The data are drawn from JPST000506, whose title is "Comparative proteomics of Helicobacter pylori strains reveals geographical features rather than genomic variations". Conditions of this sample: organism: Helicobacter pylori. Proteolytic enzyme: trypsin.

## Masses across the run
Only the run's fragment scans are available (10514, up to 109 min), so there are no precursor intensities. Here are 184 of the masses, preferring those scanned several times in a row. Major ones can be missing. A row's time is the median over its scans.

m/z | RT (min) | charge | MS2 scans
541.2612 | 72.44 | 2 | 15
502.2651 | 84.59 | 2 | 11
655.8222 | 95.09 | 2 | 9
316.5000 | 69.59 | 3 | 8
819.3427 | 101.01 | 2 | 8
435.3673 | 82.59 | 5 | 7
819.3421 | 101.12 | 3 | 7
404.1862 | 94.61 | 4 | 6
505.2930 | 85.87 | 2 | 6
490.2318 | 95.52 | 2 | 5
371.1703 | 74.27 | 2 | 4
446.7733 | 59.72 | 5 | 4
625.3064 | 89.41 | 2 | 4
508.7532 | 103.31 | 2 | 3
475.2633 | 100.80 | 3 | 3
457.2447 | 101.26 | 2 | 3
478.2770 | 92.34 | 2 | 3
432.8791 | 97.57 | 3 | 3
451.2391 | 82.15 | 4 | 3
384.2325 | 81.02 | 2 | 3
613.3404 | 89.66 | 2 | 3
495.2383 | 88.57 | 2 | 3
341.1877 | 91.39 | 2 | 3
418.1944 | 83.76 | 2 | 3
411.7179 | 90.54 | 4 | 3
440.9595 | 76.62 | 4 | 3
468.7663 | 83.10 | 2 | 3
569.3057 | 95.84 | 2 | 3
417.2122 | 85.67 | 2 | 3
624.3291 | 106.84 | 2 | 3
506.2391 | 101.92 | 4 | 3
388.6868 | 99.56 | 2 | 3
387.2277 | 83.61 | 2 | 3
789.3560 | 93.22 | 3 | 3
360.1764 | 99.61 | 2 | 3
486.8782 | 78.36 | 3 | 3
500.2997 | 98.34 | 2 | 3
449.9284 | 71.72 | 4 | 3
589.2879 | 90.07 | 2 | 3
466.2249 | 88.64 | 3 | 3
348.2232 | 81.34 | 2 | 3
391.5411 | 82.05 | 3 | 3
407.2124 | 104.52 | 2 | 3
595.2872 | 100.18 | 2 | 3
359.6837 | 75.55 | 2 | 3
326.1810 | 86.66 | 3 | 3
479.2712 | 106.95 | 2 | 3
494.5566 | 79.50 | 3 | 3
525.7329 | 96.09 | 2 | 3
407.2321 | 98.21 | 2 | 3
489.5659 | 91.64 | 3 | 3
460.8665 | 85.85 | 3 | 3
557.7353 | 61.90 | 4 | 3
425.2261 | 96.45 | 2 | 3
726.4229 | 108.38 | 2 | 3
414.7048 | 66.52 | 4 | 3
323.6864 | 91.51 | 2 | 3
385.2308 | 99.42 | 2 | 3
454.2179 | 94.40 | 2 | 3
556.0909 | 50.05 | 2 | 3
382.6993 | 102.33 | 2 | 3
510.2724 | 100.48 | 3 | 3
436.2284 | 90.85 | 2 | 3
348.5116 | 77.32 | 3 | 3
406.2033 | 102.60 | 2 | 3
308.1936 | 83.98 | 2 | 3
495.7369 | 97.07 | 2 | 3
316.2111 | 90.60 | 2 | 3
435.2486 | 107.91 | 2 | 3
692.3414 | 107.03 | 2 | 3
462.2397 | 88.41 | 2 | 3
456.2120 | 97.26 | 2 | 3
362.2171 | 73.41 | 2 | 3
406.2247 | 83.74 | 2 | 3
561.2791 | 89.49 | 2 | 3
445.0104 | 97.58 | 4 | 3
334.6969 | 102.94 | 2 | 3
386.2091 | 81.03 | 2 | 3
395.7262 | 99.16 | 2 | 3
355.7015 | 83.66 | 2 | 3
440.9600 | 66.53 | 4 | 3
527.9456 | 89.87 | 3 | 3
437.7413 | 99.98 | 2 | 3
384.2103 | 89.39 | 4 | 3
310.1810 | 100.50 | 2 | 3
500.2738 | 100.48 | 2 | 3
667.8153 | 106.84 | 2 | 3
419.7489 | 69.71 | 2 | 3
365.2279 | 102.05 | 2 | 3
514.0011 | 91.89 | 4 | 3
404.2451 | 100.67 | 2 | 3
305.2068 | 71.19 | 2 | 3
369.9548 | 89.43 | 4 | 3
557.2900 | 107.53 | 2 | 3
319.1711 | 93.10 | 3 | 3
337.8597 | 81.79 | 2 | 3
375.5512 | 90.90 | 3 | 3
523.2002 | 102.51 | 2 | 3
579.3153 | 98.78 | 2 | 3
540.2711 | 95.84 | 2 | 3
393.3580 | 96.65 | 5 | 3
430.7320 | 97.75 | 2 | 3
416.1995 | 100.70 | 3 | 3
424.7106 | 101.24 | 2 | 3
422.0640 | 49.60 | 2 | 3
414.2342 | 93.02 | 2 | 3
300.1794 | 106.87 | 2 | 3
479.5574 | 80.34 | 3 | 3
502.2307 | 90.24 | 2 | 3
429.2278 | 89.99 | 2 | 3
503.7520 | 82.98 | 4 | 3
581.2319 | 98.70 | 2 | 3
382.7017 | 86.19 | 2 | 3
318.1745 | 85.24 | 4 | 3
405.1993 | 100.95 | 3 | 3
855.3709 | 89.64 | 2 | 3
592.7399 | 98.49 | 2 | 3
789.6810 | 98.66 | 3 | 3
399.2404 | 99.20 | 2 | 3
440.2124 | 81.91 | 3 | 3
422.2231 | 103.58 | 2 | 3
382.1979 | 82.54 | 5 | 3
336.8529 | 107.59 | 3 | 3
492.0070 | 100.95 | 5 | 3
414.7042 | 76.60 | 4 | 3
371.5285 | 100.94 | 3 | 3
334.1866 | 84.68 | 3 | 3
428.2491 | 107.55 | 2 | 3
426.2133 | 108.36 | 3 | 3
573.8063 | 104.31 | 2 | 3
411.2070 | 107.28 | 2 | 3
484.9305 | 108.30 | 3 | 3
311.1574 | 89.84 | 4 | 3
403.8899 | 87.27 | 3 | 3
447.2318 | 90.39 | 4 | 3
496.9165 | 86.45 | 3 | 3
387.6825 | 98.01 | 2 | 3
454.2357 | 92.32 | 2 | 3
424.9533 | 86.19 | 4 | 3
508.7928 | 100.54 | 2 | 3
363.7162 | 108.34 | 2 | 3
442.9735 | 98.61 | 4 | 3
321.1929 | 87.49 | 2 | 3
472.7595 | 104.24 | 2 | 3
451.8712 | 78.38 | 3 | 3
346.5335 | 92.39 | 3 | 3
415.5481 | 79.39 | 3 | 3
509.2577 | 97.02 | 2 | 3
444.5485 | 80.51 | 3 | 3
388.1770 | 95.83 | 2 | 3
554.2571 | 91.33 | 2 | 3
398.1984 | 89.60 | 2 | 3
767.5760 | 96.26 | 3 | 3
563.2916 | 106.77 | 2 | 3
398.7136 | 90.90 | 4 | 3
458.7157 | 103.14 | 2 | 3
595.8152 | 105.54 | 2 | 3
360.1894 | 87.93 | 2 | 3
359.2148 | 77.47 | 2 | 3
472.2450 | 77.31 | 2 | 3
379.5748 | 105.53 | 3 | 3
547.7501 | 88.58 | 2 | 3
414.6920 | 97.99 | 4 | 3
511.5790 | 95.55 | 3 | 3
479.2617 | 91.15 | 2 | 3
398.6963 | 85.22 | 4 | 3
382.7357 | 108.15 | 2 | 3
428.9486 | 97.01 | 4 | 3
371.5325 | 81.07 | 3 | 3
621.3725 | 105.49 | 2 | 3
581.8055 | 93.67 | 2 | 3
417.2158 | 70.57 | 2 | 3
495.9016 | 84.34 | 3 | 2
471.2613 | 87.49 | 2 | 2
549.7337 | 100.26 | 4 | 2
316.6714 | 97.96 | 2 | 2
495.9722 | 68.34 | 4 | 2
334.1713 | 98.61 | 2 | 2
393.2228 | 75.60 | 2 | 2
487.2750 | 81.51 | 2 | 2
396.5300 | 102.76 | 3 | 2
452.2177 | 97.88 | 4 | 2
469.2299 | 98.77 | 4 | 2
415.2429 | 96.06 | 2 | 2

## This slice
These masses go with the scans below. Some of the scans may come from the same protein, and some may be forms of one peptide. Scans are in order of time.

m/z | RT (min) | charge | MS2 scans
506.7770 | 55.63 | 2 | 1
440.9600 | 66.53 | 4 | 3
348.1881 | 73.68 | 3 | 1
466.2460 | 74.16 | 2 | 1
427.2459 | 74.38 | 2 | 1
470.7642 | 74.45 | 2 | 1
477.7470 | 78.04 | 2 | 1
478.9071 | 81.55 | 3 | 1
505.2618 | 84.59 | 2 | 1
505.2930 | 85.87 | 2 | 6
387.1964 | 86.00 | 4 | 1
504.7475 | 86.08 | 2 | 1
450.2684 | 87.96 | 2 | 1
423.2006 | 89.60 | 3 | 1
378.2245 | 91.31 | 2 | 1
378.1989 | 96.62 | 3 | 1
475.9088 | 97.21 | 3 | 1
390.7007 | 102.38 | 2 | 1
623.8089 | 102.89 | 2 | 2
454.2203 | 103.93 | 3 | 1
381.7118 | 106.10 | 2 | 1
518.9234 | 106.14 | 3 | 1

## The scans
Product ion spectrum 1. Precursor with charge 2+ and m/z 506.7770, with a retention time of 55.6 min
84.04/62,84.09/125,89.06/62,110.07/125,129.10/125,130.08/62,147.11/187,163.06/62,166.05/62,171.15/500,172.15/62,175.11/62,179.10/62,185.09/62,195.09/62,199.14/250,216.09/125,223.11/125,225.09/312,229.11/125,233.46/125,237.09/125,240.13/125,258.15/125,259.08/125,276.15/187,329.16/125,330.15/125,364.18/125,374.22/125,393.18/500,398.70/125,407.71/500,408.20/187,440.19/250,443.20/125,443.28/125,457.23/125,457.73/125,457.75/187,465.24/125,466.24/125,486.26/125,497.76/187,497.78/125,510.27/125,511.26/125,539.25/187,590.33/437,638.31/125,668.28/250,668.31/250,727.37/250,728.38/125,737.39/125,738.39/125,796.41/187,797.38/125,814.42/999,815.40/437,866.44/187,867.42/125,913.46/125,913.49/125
Fragment ions:
147.11: y1 +K
276.15: y2 +E
590.33: y5 +SQV
727.37: y6 +H
364.18: y6^2
814.42: y7 +S
407.71: y7^2
913.49: y8 +V
457.23: y8^2
199.14: b2 +VV
510.27: b5 +SHS
638.31: b6 +Q
737.39: b7 +V
866.44: b8 +E
129.10: y1-H2O
258.15: y2-H2O
486.26: y4-NH3
796.41: y7-H2O
797.38: y7-NH3
398.70: y7-H2O^2
171.15: a2
497.78: precursor-H2O^2
225.09: int SH
440.19: int SHSQ
172.15: a2 13C
457.73: y8^2 13C
728.38: y6 13C
Match: VVSHSQVEK
Certainty: confident
Protein: a variant or close relative of Translation initiation factor IF-2 (infB, A0A1C9ZNP4)

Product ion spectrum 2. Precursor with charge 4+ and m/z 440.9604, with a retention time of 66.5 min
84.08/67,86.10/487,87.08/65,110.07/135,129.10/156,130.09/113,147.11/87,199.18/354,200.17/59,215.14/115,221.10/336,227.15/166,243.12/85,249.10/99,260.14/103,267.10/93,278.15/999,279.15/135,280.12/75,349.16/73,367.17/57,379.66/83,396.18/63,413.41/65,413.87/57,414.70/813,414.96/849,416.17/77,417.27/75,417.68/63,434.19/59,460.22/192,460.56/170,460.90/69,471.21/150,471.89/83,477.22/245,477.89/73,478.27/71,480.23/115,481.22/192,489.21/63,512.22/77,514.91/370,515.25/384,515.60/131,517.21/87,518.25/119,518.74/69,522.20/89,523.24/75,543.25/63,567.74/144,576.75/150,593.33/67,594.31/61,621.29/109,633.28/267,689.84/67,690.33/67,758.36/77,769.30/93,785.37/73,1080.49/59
Fragment ions:
147.11: y1 +K
278.15: y2 +M
621.29: y5 +VED
758.36: y6 +H
1080.49: y9 +NAH
413.87: b10^3
129.10: y1-H2O
130.09: y1-NH3
260.14: y2-H2O
110.07: imm. H
Match: [Carbamidomethyl]-IIEHMNAHHVEDMK
Certainty: doubtful
Not ruled out: IIEH[Carbamidomethyl]MNAHHVEDMK - doubtful; IIEHMNAH[Carbamidomethyl]HVEDMK - doubtful; IIEHM[Carbamidomethyl]NAHHVEDMK - doubtful
Protein: Heme oxygenase HugZ (hugZ, O25087), if the peptide is right

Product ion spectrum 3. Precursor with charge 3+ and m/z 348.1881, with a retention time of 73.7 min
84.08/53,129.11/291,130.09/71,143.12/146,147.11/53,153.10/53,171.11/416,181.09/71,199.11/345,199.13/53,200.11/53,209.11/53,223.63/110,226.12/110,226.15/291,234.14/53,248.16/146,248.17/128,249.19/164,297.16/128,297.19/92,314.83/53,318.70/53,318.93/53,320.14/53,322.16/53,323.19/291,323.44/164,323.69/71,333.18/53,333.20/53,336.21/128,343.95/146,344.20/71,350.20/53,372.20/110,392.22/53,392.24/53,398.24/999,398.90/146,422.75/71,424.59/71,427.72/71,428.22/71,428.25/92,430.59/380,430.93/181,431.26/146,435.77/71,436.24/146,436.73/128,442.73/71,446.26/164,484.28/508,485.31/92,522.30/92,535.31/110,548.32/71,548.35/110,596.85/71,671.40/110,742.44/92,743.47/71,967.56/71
Fragment ions:
147.11: y1 +K
234.14: y2 +S
436.24: y4 +TT
535.31: y5 +V
372.20: y7^2 +AH
436.73: y8^2 +E
171.11: b1 +[Carbamidomethyl]-L
130.09: y1-NH3
427.72: y8-H2O^2
428.22: y8-NH3^2
143.12: a1
84.08: imm. K-NH3
Match: [Carbamidomethyl]-LEAHVTTSK
Certainty: fairly confident
Protein: HopQ (hopQ, Q3KRX2)

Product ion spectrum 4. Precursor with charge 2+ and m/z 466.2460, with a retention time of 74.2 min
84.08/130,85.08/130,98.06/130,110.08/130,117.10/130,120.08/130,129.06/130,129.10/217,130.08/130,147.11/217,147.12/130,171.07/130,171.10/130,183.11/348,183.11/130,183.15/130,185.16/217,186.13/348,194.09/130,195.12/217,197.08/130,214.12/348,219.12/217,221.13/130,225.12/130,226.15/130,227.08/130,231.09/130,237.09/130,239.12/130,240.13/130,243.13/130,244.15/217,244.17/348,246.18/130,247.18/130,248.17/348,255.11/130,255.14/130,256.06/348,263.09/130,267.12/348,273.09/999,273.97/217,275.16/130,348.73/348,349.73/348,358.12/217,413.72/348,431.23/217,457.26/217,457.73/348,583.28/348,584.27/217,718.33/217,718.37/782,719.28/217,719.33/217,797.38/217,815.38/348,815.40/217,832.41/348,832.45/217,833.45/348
Fragment ions:
147.12: y1 +K
248.17: y2 +T
718.37: y7
832.41: y8 +N
214.12: b2 +VN
129.10: y1-H2O
815.38: y8-NH3
186.13: a2
457.26: precursor-H2O^2
457.73: precursor-NH3^2
84.08: imm. K-NH3
Match: VNGGQDLTK
Certainty: confident
Protein: Flagellin A (flaA, P0A0S1)

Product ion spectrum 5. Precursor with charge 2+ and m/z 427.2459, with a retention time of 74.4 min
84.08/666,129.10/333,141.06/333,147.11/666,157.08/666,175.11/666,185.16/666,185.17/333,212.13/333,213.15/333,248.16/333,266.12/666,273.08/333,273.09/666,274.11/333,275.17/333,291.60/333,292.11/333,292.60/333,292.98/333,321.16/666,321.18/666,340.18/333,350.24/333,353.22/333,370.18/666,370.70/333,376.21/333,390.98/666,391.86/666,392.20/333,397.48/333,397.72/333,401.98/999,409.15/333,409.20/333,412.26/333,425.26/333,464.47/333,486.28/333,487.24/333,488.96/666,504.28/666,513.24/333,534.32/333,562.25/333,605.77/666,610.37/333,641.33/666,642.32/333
Fragment ions:
147.11: y1 +K
275.17: y2 +Q
376.21: y3 +T
504.28: y4 +Q
641.33: y5 +H
321.16: y5^2
370.70: y6^2 +V
213.15: b2 +LV
486.28: y4-H2O
487.24: y4-NH3
185.16: a2
Match: LVHQTQK
Certainty: confident
Protein: a variant or close relative of Chaperone protein DnaK (dnaK, Q9ZMW4)

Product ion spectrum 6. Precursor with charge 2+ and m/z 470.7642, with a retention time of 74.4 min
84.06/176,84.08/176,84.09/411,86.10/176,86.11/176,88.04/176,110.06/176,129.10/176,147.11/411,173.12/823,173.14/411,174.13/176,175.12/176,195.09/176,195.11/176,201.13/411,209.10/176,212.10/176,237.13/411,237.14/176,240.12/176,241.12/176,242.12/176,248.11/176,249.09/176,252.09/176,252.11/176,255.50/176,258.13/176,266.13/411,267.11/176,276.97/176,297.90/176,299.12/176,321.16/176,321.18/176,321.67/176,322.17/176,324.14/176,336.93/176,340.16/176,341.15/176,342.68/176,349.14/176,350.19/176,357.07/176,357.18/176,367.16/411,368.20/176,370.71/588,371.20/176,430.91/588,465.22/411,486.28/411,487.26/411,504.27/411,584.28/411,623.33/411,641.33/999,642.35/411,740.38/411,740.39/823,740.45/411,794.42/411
Against scan 5, this peptide measures about 87.04 Da heavier. Recurring here: scan 5's y1, y4 and y5.
Fragment ions:
147.11: y1 +K
504.27: y4 +QTQ
641.33: y5 +H
321.18: y5^2
740.39: y6 +V
370.71: y6^2
201.13: b2 +SL
794.42: b7
129.10: y1-H2O
486.28: y4-H2O
487.26: y4-NH3
623.33: y5-H2O
Match: SLVHQTQK
Certainty: confident
Protein: a variant or close relative of Chaperone protein DnaK (dnaK, Q9ZMW4)

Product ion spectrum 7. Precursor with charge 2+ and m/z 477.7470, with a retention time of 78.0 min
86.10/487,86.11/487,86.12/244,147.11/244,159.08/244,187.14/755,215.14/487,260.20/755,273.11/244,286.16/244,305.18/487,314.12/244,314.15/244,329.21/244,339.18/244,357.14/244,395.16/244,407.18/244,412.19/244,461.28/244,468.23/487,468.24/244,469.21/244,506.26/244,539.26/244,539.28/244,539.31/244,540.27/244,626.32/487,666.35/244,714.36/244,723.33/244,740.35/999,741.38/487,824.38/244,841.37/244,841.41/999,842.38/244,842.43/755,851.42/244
Fragment ions:
147.11: y1 +K
305.18: y3 +SA
468.24: y4 +Y
539.28: y5 +A
626.32: y6 +S
740.35: y7 +N
841.41: y8 +T
215.14: b2 +IT
723.33: y7-NH3
824.38: y8-NH3
412.19: y8-H2O^2
187.14: a2
159.08: int SA
86.10: imm. L/I
Match: ITNSAYSAK
Certainty: confident
Protein: Outer membrane protein/porin (hopA, A0A238GTL0)

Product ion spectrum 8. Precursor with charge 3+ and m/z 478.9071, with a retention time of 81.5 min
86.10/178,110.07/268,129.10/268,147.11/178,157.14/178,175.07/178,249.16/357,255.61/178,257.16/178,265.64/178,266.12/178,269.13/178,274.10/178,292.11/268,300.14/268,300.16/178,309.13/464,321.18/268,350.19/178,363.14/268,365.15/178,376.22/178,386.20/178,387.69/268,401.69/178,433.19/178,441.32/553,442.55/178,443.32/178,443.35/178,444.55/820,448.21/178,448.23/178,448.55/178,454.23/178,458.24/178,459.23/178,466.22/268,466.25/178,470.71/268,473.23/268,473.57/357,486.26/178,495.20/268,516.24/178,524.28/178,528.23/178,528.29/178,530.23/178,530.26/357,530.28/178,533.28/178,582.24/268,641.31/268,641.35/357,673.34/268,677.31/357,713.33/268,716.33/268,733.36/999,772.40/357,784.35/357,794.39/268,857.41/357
Fragment ions:
376.22: y3 +TQK
641.35: y5 +HQ
321.18: y5^2
528.29: y9^2
309.13: b2 +NH[Carbamidomethyl]
495.20: b4 +AD
582.24: b5 +S
794.39: b7 +LV
466.22: b8^2 +H
530.26: b9^2 +Q
129.10: y1-H2O
257.16: y2-H2O
486.26: y4-H2O
292.11: b2-NH3
363.14: b3-NH3
677.31: b6-H2O
473.23: precursor-NH3^3
466.25: int VHQT
110.07: imm. H
Match: NH[Carbamidomethyl]ADSLVHQTQK
Certainty: tentative
Not ruled out: [Carbamidomethyl]-NHADSLVHQTQK - doubtful
Protein: a variant or close relative of Chaperone protein DnaK (dnaK, Q9ZMW4), if the peptide is right

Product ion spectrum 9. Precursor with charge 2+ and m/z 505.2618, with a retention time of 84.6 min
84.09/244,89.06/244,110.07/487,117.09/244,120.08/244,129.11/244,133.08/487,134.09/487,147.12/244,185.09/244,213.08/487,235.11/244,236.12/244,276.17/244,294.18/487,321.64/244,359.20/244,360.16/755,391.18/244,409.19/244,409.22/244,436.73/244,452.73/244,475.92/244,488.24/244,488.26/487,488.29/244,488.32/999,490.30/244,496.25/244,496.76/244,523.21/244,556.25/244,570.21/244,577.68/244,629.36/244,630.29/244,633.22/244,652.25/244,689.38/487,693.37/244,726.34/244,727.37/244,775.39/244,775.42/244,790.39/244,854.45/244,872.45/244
Fragment ions:
147.12: y1 +K
294.18: y2 +F
488.26: y4 +GH
775.42: y7 +SSL
872.45: y8 +P
436.73: y8^2
235.11: b2 +HP
409.19: b4 +SS
236.12: y4-NH3^2
854.45: y8-H2O
391.18: b4-H2O
110.07: a1
496.25: precursor-H2O^2
496.76: precursor-NH3^2
120.08: imm. F
Match: HPSSLGHFK
Certainty: confident
Protein: ADP-glyceromanno-heptose 6-epimerase (rfaD, A0AAE7PIW7)

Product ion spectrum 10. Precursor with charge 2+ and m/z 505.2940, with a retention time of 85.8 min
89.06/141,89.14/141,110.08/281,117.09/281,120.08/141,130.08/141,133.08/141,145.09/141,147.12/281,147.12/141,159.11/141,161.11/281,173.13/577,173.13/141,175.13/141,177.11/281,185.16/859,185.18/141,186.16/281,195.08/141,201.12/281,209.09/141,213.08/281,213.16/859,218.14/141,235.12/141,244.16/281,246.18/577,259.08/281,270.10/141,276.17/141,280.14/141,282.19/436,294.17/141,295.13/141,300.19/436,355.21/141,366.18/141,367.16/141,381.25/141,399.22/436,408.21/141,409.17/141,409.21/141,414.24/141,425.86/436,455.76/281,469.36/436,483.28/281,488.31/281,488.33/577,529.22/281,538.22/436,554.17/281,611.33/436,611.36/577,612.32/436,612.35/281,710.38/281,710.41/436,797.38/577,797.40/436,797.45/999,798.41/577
Fragment ions:
147.12: y1 +K
355.21: y3 +HA
483.28: y5 +GA
611.33: y7 +GA
710.41: y8 +V
797.40: y9 +S
399.22: y9^2
455.76: y10^2 +I
213.16: b2 +VI
300.19: b3 +S
201.12: y2-NH3
409.21: y4-NH3
282.19: b3-H2O
381.25: b4-H2O
185.16: a2
280.14: int AHA
186.16: a2 13C
Match: VISVGAGAHAK
Certainty: confident
Protein: Large ribosomal subunit protein uL5 (rplE, P56033)

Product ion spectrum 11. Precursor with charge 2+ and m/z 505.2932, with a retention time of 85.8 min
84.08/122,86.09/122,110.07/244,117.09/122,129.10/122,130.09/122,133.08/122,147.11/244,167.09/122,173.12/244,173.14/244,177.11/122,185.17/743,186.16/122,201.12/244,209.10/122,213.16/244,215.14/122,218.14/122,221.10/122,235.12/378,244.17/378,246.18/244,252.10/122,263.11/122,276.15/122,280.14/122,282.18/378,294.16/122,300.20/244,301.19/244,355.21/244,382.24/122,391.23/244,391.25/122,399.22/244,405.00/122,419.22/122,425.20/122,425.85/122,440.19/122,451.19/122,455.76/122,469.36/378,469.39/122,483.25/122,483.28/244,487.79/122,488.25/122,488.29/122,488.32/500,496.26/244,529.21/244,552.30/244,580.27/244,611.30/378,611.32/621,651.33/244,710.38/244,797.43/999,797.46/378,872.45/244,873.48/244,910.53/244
The same precursor as scan 10 and at about the same time. Recurring here: scan 10's b2, y1, y3, y5, y7, y9^2 and y10^2.
Fragment ions:
147.11: y1 +K
218.14: y2 +A
355.21: y3 +H
483.28: y5 +GA
611.32: y7 +GA
710.38: y8 +V
797.43: y9 +S
399.22: y9^2
910.53: y10 +I
455.76: y10^2
213.16: b2 +VI
300.20: b3 +S
129.10: y1-H2O
130.09: y1-NH3
201.12: y2-NH3
282.18: b3-H2O
185.17: a2
84.08: imm. K-NH3
110.07: imm. H
Match: VISVGAGAHAK
Certainty: confident
Protein: Large ribosomal subunit protein uL5 (rplE, P56033)

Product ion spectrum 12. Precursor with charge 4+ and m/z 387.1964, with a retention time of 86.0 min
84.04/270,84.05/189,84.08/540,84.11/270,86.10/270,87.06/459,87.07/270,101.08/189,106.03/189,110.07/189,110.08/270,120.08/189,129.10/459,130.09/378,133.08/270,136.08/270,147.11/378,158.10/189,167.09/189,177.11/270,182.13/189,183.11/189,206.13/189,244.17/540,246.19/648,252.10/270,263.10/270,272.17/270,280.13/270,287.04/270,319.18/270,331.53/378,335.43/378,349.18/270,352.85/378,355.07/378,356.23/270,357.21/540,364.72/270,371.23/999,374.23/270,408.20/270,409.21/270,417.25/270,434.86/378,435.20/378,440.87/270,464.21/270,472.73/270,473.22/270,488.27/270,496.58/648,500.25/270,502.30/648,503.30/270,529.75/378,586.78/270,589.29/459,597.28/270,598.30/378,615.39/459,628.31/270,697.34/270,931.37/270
Fragment ions:
147.11: y1 +K
246.19: y2 +V
374.23: y3 +Q
488.27: y4 +N
349.18: b2 +[Carbamidomethyl]-KY
408.20: b6^2
472.73: b7^2 +E
529.75: b8^2 +N
586.78: b9^2 +N
129.10: y1-H2O
130.09: y1-NH3
356.23: y3-H2O
357.21: y3-NH3
464.21: b7-NH3^2
84.04: imm. E-H2O
86.10: imm. L/I
87.06: imm. N
110.07: imm. H
136.08: imm. Y
Match: [Carbamidomethyl]-KYTIHDENNQVK
Certainty: tentative
Not ruled out: KYTIH[Carbamidomethyl]DENNQVK - doubtful; K[Carbamidomethyl]YTIHDENNQVK - doubtful
Protein: Small ribosomal subunit protein uS17 (rpsQ, P66449), if the peptide is right

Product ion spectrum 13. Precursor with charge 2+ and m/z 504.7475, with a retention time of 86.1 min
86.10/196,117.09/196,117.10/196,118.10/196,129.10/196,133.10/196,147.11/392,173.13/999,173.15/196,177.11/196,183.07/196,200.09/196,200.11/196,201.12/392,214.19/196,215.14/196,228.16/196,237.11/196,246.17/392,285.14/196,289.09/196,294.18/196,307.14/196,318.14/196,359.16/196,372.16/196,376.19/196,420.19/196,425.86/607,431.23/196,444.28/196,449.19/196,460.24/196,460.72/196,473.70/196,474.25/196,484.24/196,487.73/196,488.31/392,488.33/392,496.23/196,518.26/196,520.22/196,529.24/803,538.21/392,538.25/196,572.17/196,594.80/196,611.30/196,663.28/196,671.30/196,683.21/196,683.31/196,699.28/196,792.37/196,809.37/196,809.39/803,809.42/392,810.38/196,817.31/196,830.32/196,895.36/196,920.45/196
Fragment ions:
147.11: y1 +K
294.18: y2 +F
431.23: y3 +H
518.26: y4 +S
809.39: y6 +YQ
200.11: b2 +AQ
129.10: y1-H2O
792.37: y6-NH3
920.45: y7-NH3
460.24: y7-H2O^2
460.72: y7-NH3^2
183.07: b2-NH3
496.23: precursor-NH3^2
Match: AQYQSHFK
Certainty: fairly confident
Protein: DUF2130 domain-containing protein (HG562_05560, A0AAE7TRG5)

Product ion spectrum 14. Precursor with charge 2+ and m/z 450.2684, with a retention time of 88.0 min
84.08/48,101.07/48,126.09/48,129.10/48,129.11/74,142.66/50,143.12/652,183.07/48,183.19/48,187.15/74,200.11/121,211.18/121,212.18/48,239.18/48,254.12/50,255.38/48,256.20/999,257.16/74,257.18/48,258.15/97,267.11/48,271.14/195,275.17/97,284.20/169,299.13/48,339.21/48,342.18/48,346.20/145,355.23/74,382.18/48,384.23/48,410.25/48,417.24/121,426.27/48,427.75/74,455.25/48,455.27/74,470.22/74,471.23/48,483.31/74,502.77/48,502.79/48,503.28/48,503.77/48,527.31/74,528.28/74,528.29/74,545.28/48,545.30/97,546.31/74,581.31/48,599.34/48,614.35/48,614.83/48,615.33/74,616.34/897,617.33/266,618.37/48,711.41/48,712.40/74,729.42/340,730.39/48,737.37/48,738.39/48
Fragment ions:
275.17: y2 +QK
346.20: y3 +A
417.24: y4 +A
545.30: y5 +Q
616.34: y6 +A
729.42: y7 +L
284.20: b2 +[Carbamidomethyl]-LL
355.23: b3 +A
257.16: y2-H2O
258.15: y2-NH3
528.28: y5-NH3
712.40: y7-NH3
143.12: a1
256.20: a2
200.11: int AQ
271.14: int AQA
342.18: int AQAA
384.23: int LAQA
84.08: imm. K-NH3
101.07: imm. Q
546.31: y5 13C
617.33: y6 13C
Match: [Carbamidomethyl]-LLAQAAQK
Certainty: fairly confident
Protein: a variant or close relative of Chaperone protein DnaK (dnaK, Q9ZMW4)

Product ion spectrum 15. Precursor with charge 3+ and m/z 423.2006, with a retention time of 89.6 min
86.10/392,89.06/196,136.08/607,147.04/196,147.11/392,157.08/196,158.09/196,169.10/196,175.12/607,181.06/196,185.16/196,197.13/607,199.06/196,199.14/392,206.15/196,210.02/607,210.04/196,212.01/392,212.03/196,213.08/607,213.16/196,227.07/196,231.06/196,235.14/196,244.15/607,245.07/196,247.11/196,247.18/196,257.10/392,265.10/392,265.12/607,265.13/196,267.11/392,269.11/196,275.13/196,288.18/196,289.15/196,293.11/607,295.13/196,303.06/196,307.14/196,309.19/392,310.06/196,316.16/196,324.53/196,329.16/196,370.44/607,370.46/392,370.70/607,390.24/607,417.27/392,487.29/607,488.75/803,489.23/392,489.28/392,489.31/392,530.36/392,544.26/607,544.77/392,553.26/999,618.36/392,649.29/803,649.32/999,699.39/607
Fragment ions:
147.11: y1 +K
417.27: y3 +NR
530.36: y4 +L
309.19: y5^2 +S
488.75: y8^2 +DDE
544.26: y9-NH3^2
86.10: imm. L/I
136.08: imm. Y
544.77: y9-NH3^2 13C
Match: YQDDESLNRK
Certainty: fairly confident
Protein: a variant or close relative of Peptide methionine sulfoxide reductase MsrA/MsrB (msrAB, Q9ZMK8)

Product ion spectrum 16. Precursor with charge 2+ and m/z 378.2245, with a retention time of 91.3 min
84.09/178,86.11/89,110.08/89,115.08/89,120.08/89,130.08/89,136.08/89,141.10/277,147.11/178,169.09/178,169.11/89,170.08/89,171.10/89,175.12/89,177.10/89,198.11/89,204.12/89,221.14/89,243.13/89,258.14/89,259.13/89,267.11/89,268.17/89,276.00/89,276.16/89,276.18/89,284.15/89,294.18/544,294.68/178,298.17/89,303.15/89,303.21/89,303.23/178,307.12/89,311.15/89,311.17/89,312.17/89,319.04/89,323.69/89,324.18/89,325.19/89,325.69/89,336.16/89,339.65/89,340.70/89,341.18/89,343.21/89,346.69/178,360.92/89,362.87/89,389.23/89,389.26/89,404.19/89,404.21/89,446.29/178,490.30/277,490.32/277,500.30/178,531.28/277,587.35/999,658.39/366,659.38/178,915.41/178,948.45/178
Fragment ions:
175.12: y1 +R
276.16: y2 +T
389.26: y3 +I
490.30: y4 +T
587.35: y5 +P
294.18: y5^2
658.39: y6 +A
169.09: b2 +PA
259.13: y2-NH3
141.10: a2
294.68: y5^2 13C
Match: PAPTITR
Certainty: confident
Protein: Cytosine-specific methyltransferase (F7209_07840, A0ABD6HX87)

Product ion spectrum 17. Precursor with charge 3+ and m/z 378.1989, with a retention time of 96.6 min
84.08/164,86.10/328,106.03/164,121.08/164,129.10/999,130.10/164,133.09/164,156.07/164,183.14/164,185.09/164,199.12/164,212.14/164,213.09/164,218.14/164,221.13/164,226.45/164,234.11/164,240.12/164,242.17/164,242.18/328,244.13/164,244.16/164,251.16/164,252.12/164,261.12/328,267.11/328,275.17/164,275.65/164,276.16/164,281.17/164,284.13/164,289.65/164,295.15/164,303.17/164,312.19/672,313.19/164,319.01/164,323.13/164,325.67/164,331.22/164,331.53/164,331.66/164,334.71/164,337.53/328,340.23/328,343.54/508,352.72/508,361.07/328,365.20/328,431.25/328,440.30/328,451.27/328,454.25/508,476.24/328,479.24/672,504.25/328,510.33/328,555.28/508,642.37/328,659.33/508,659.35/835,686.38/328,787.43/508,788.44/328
Fragment ions:
156.07: y1 +H
213.09: y2 +G
454.25: y4 +LQ
555.28: y5 +T
251.16: b2 +LH
365.20: b3 +N
479.24: b4 +N
240.12: b4^2
289.65: b5^2 +V
331.66: b6-NH3^2
Match: LHNNVTLQGH
Certainty: confident
Protein: Acyl-[acyl-carrier-protein]--UDP-N-acetylglucosamine O-acyltransferase (lpxA, O25927)

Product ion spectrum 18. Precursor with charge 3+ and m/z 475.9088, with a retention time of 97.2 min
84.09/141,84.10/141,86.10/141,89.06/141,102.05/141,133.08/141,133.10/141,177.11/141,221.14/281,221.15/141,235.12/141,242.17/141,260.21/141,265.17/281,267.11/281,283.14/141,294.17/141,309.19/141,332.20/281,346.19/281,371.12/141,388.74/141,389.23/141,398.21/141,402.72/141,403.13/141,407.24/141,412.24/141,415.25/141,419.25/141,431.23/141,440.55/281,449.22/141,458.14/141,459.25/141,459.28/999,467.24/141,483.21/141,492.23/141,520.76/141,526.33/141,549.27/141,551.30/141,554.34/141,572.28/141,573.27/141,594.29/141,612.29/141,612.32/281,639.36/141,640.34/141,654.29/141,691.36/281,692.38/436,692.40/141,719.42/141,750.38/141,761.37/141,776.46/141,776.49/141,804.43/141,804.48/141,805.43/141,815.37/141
Fragment ions: nothing assigned
Match: no peptide assigned

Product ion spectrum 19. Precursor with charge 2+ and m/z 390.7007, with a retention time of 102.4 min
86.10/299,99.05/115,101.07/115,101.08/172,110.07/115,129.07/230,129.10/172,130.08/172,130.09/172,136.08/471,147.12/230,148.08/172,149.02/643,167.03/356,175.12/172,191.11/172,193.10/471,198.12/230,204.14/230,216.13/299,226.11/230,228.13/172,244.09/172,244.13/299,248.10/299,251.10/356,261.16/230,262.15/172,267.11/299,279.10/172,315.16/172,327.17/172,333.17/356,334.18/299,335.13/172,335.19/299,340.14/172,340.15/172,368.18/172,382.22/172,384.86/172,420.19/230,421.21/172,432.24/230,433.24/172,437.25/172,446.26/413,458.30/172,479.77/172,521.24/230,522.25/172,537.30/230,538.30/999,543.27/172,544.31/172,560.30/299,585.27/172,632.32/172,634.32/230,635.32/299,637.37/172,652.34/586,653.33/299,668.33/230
Fragment ions: nothing assigned
Match: unidentified

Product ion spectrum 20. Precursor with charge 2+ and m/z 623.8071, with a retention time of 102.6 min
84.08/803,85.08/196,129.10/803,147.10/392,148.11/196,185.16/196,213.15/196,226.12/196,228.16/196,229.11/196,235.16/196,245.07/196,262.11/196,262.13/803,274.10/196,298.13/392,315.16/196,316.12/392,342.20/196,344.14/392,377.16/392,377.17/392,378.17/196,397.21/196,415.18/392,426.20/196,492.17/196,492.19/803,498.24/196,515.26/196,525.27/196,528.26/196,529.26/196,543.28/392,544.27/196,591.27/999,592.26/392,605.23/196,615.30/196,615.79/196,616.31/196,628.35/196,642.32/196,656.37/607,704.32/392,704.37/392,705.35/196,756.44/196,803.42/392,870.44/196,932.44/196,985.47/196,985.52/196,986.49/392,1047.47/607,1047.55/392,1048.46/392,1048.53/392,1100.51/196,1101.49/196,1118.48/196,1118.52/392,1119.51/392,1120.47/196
Fragment ions:
262.13: y2 +DK
377.17: y3 +D
492.19: y4 +D
591.27: y5 +V
704.37: y6 +I
803.42: y7 +V
932.44: y8 +E
1047.47: y9 +D
1118.52: y10 +A
315.16: b3 +KAD
543.28: b5 +EV
656.37: b6 +I
870.44: b8 +VD
985.47: b9 +D
1100.51: b10 +D
129.10: y1-H2O
515.26: y9-H2O^2
1101.49: y10-NH3
298.13: b3-NH3
426.20: b4-H2O
525.27: b5-H2O
615.30: precursor-NH3^2
316.12: int ADE
342.20: int EVI
344.14: int DEV
415.18: int ADEV
378.17: y3 13C
544.27: b5 13C
615.79: precursor-NH3^2 13C
1119.51: y10 13C
Match: KADEVIVDDDK
Certainty: confident
Protein: Peptide methionine sulfoxide reductase MsrA/MsrB (msrAB, Q9ZMK8)

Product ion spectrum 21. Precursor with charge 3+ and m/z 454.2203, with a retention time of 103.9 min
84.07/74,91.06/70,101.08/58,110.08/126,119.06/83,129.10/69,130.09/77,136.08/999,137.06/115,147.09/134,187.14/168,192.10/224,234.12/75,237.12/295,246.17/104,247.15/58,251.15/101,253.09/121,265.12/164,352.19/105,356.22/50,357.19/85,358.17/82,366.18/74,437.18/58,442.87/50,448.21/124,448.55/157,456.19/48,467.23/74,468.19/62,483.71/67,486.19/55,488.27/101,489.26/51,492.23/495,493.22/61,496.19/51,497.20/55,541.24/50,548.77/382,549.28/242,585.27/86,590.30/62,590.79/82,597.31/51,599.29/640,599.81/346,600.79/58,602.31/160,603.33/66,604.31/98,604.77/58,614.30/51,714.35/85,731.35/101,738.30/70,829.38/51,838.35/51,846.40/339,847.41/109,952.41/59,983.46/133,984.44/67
Fragment ions:
488.27: y4
602.31: y5 +N
731.35: y6 +E
366.18: y6^2
846.40: y7 +D
983.46: y8 +H
492.23: y8^2
548.77: y9^2 +I
599.29: y10^2 +T
265.12: b2 +YT
437.18: b7^2
129.10: y1-H2O
130.09: y1-NH3
714.35: y6-NH3
357.19: y6-H2O^2
829.38: y7-NH3
483.71: y8-NH3^2
590.30: y10-H2O^2
590.79: y10-NH3^2
237.12: a2
448.21: precursor-H2O^3
448.55: precursor-NH3^3
251.15: int IH
253.09: int HD
352.19: int TIH
467.23: int TIHD
486.19: int ENNQ
136.08: imm. Y
549.28: y9^2 13C
847.41: y7 13C
Match: YTIHDENNQVK
Certainty: fairly confident
Not ruled out: YTIHDQDNQVK - doubtful
Protein: Small ribosomal subunit protein uS17 (rpsQ, P66449)

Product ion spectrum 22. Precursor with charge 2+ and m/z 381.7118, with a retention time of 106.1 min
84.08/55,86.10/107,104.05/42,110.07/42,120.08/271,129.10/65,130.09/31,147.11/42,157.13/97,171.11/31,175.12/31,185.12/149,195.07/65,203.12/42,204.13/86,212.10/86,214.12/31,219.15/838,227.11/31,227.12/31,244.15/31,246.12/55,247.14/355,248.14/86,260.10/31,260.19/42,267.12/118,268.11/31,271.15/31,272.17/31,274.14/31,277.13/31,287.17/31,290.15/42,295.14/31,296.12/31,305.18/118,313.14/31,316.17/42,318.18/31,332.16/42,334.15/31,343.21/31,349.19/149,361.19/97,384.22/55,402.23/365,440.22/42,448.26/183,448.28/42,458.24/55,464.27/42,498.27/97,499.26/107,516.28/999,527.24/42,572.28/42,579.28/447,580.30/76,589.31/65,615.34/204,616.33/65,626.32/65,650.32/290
Fragment ions:
147.11: y1 +K
204.13: y2 +G
305.18: y3 +T
402.23: y4 +P
516.28: y5 +N
615.34: y6 +V
247.14: b2 +FV
361.19: b3 +N
458.24: b4 +P
129.10: y1-H2O
130.09: y1-NH3
287.17: y3-H2O
384.22: y4-H2O
498.27: y5-H2O
499.26: y5-NH3
440.22: b4-H2O
219.15: a2
212.10: int NP
214.12: int VN
295.14: int NPT-H2O
313.14: int NPT
120.08: imm. F
248.14: b2 13C
616.33: y6 13C
Match: FVNPTGK
Certainty: confident
Protein: S-adenosylmethionine synthase (metK, P56460)

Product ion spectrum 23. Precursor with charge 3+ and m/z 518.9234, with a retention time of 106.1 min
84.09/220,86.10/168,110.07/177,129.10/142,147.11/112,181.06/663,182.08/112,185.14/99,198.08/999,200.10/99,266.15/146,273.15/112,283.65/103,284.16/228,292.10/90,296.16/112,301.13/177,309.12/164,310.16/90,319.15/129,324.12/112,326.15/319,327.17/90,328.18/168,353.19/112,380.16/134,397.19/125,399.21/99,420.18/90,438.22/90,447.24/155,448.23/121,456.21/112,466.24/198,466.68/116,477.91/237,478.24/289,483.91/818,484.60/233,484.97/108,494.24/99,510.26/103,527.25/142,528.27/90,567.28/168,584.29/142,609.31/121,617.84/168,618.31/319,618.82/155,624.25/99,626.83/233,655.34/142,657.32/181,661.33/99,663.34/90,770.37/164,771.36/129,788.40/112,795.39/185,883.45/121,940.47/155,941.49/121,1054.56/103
Fragment ions: nothing assigned
Match: no peptide assigned

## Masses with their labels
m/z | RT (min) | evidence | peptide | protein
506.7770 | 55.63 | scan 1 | VVSHSQVEK | a variant or close relative of infB
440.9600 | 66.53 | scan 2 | [Carbamidomethyl]-IIEHMNAHHVEDMK (only a guess) | hugZ, if the peptide is right
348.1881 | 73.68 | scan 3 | [Carbamidomethyl]-LEAHVTTSK | hopQ
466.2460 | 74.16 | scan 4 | VNGGQDLTK | flaA
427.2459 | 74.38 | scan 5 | LVHQTQK | a variant or close relative of dnaK
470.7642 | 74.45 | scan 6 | SLVHQTQK | a variant or close relative of dnaK
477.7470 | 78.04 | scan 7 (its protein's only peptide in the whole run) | ITNSAYSAK | hopA (rests on one peptide)
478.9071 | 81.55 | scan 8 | NH[Carbamidomethyl]ADSLVHQTQK (uncertain) | a variant or close relative of dnaK, if the peptide is right
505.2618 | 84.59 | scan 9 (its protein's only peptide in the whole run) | HPSSLGHFK | rfaD (rests on one peptide)
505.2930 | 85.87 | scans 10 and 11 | VISVGAGAHAK | rplE
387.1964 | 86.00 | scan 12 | [Carbamidomethyl]-KYTIHDENNQVK (uncertain) | rpsQ, if the peptide is right
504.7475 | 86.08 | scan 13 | AQYQSHFK | DUF2130 domain-containing protein (A0AAE7TRG5)
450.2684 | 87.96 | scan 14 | [Carbamidomethyl]-LLAQAAQK | a variant or close relative of dnaK
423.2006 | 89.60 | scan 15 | YQDDESLNRK | a variant or close relative of msrAB
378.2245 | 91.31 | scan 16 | PAPTITR | Cytosine-specific methyltransferase (A0ABD6HX87)
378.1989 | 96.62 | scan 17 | LHNNVTLQGH | lpxA
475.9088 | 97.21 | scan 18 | unassigned | -
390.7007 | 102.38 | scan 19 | unassigned | -
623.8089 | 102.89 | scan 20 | KADEVIVDDDK | msrAB
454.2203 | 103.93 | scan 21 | YTIHDENNQVK | rpsQ
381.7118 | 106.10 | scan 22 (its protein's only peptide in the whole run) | FVNPTGK | metK (rests on one peptide)
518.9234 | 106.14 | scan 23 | unassigned | -

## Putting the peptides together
- Scans 5, 6 and 14: 3 peptides of Chaperone protein DnaK (dnaK, Q9ZMW4) or of its close relatives. Scan 8 may belong here too.
- Scans 15 and 20: 2 peptides of Peptide methionine sulfoxide reductase MsrA/MsrB (msrAB, Q9ZMK8) or of its close relatives.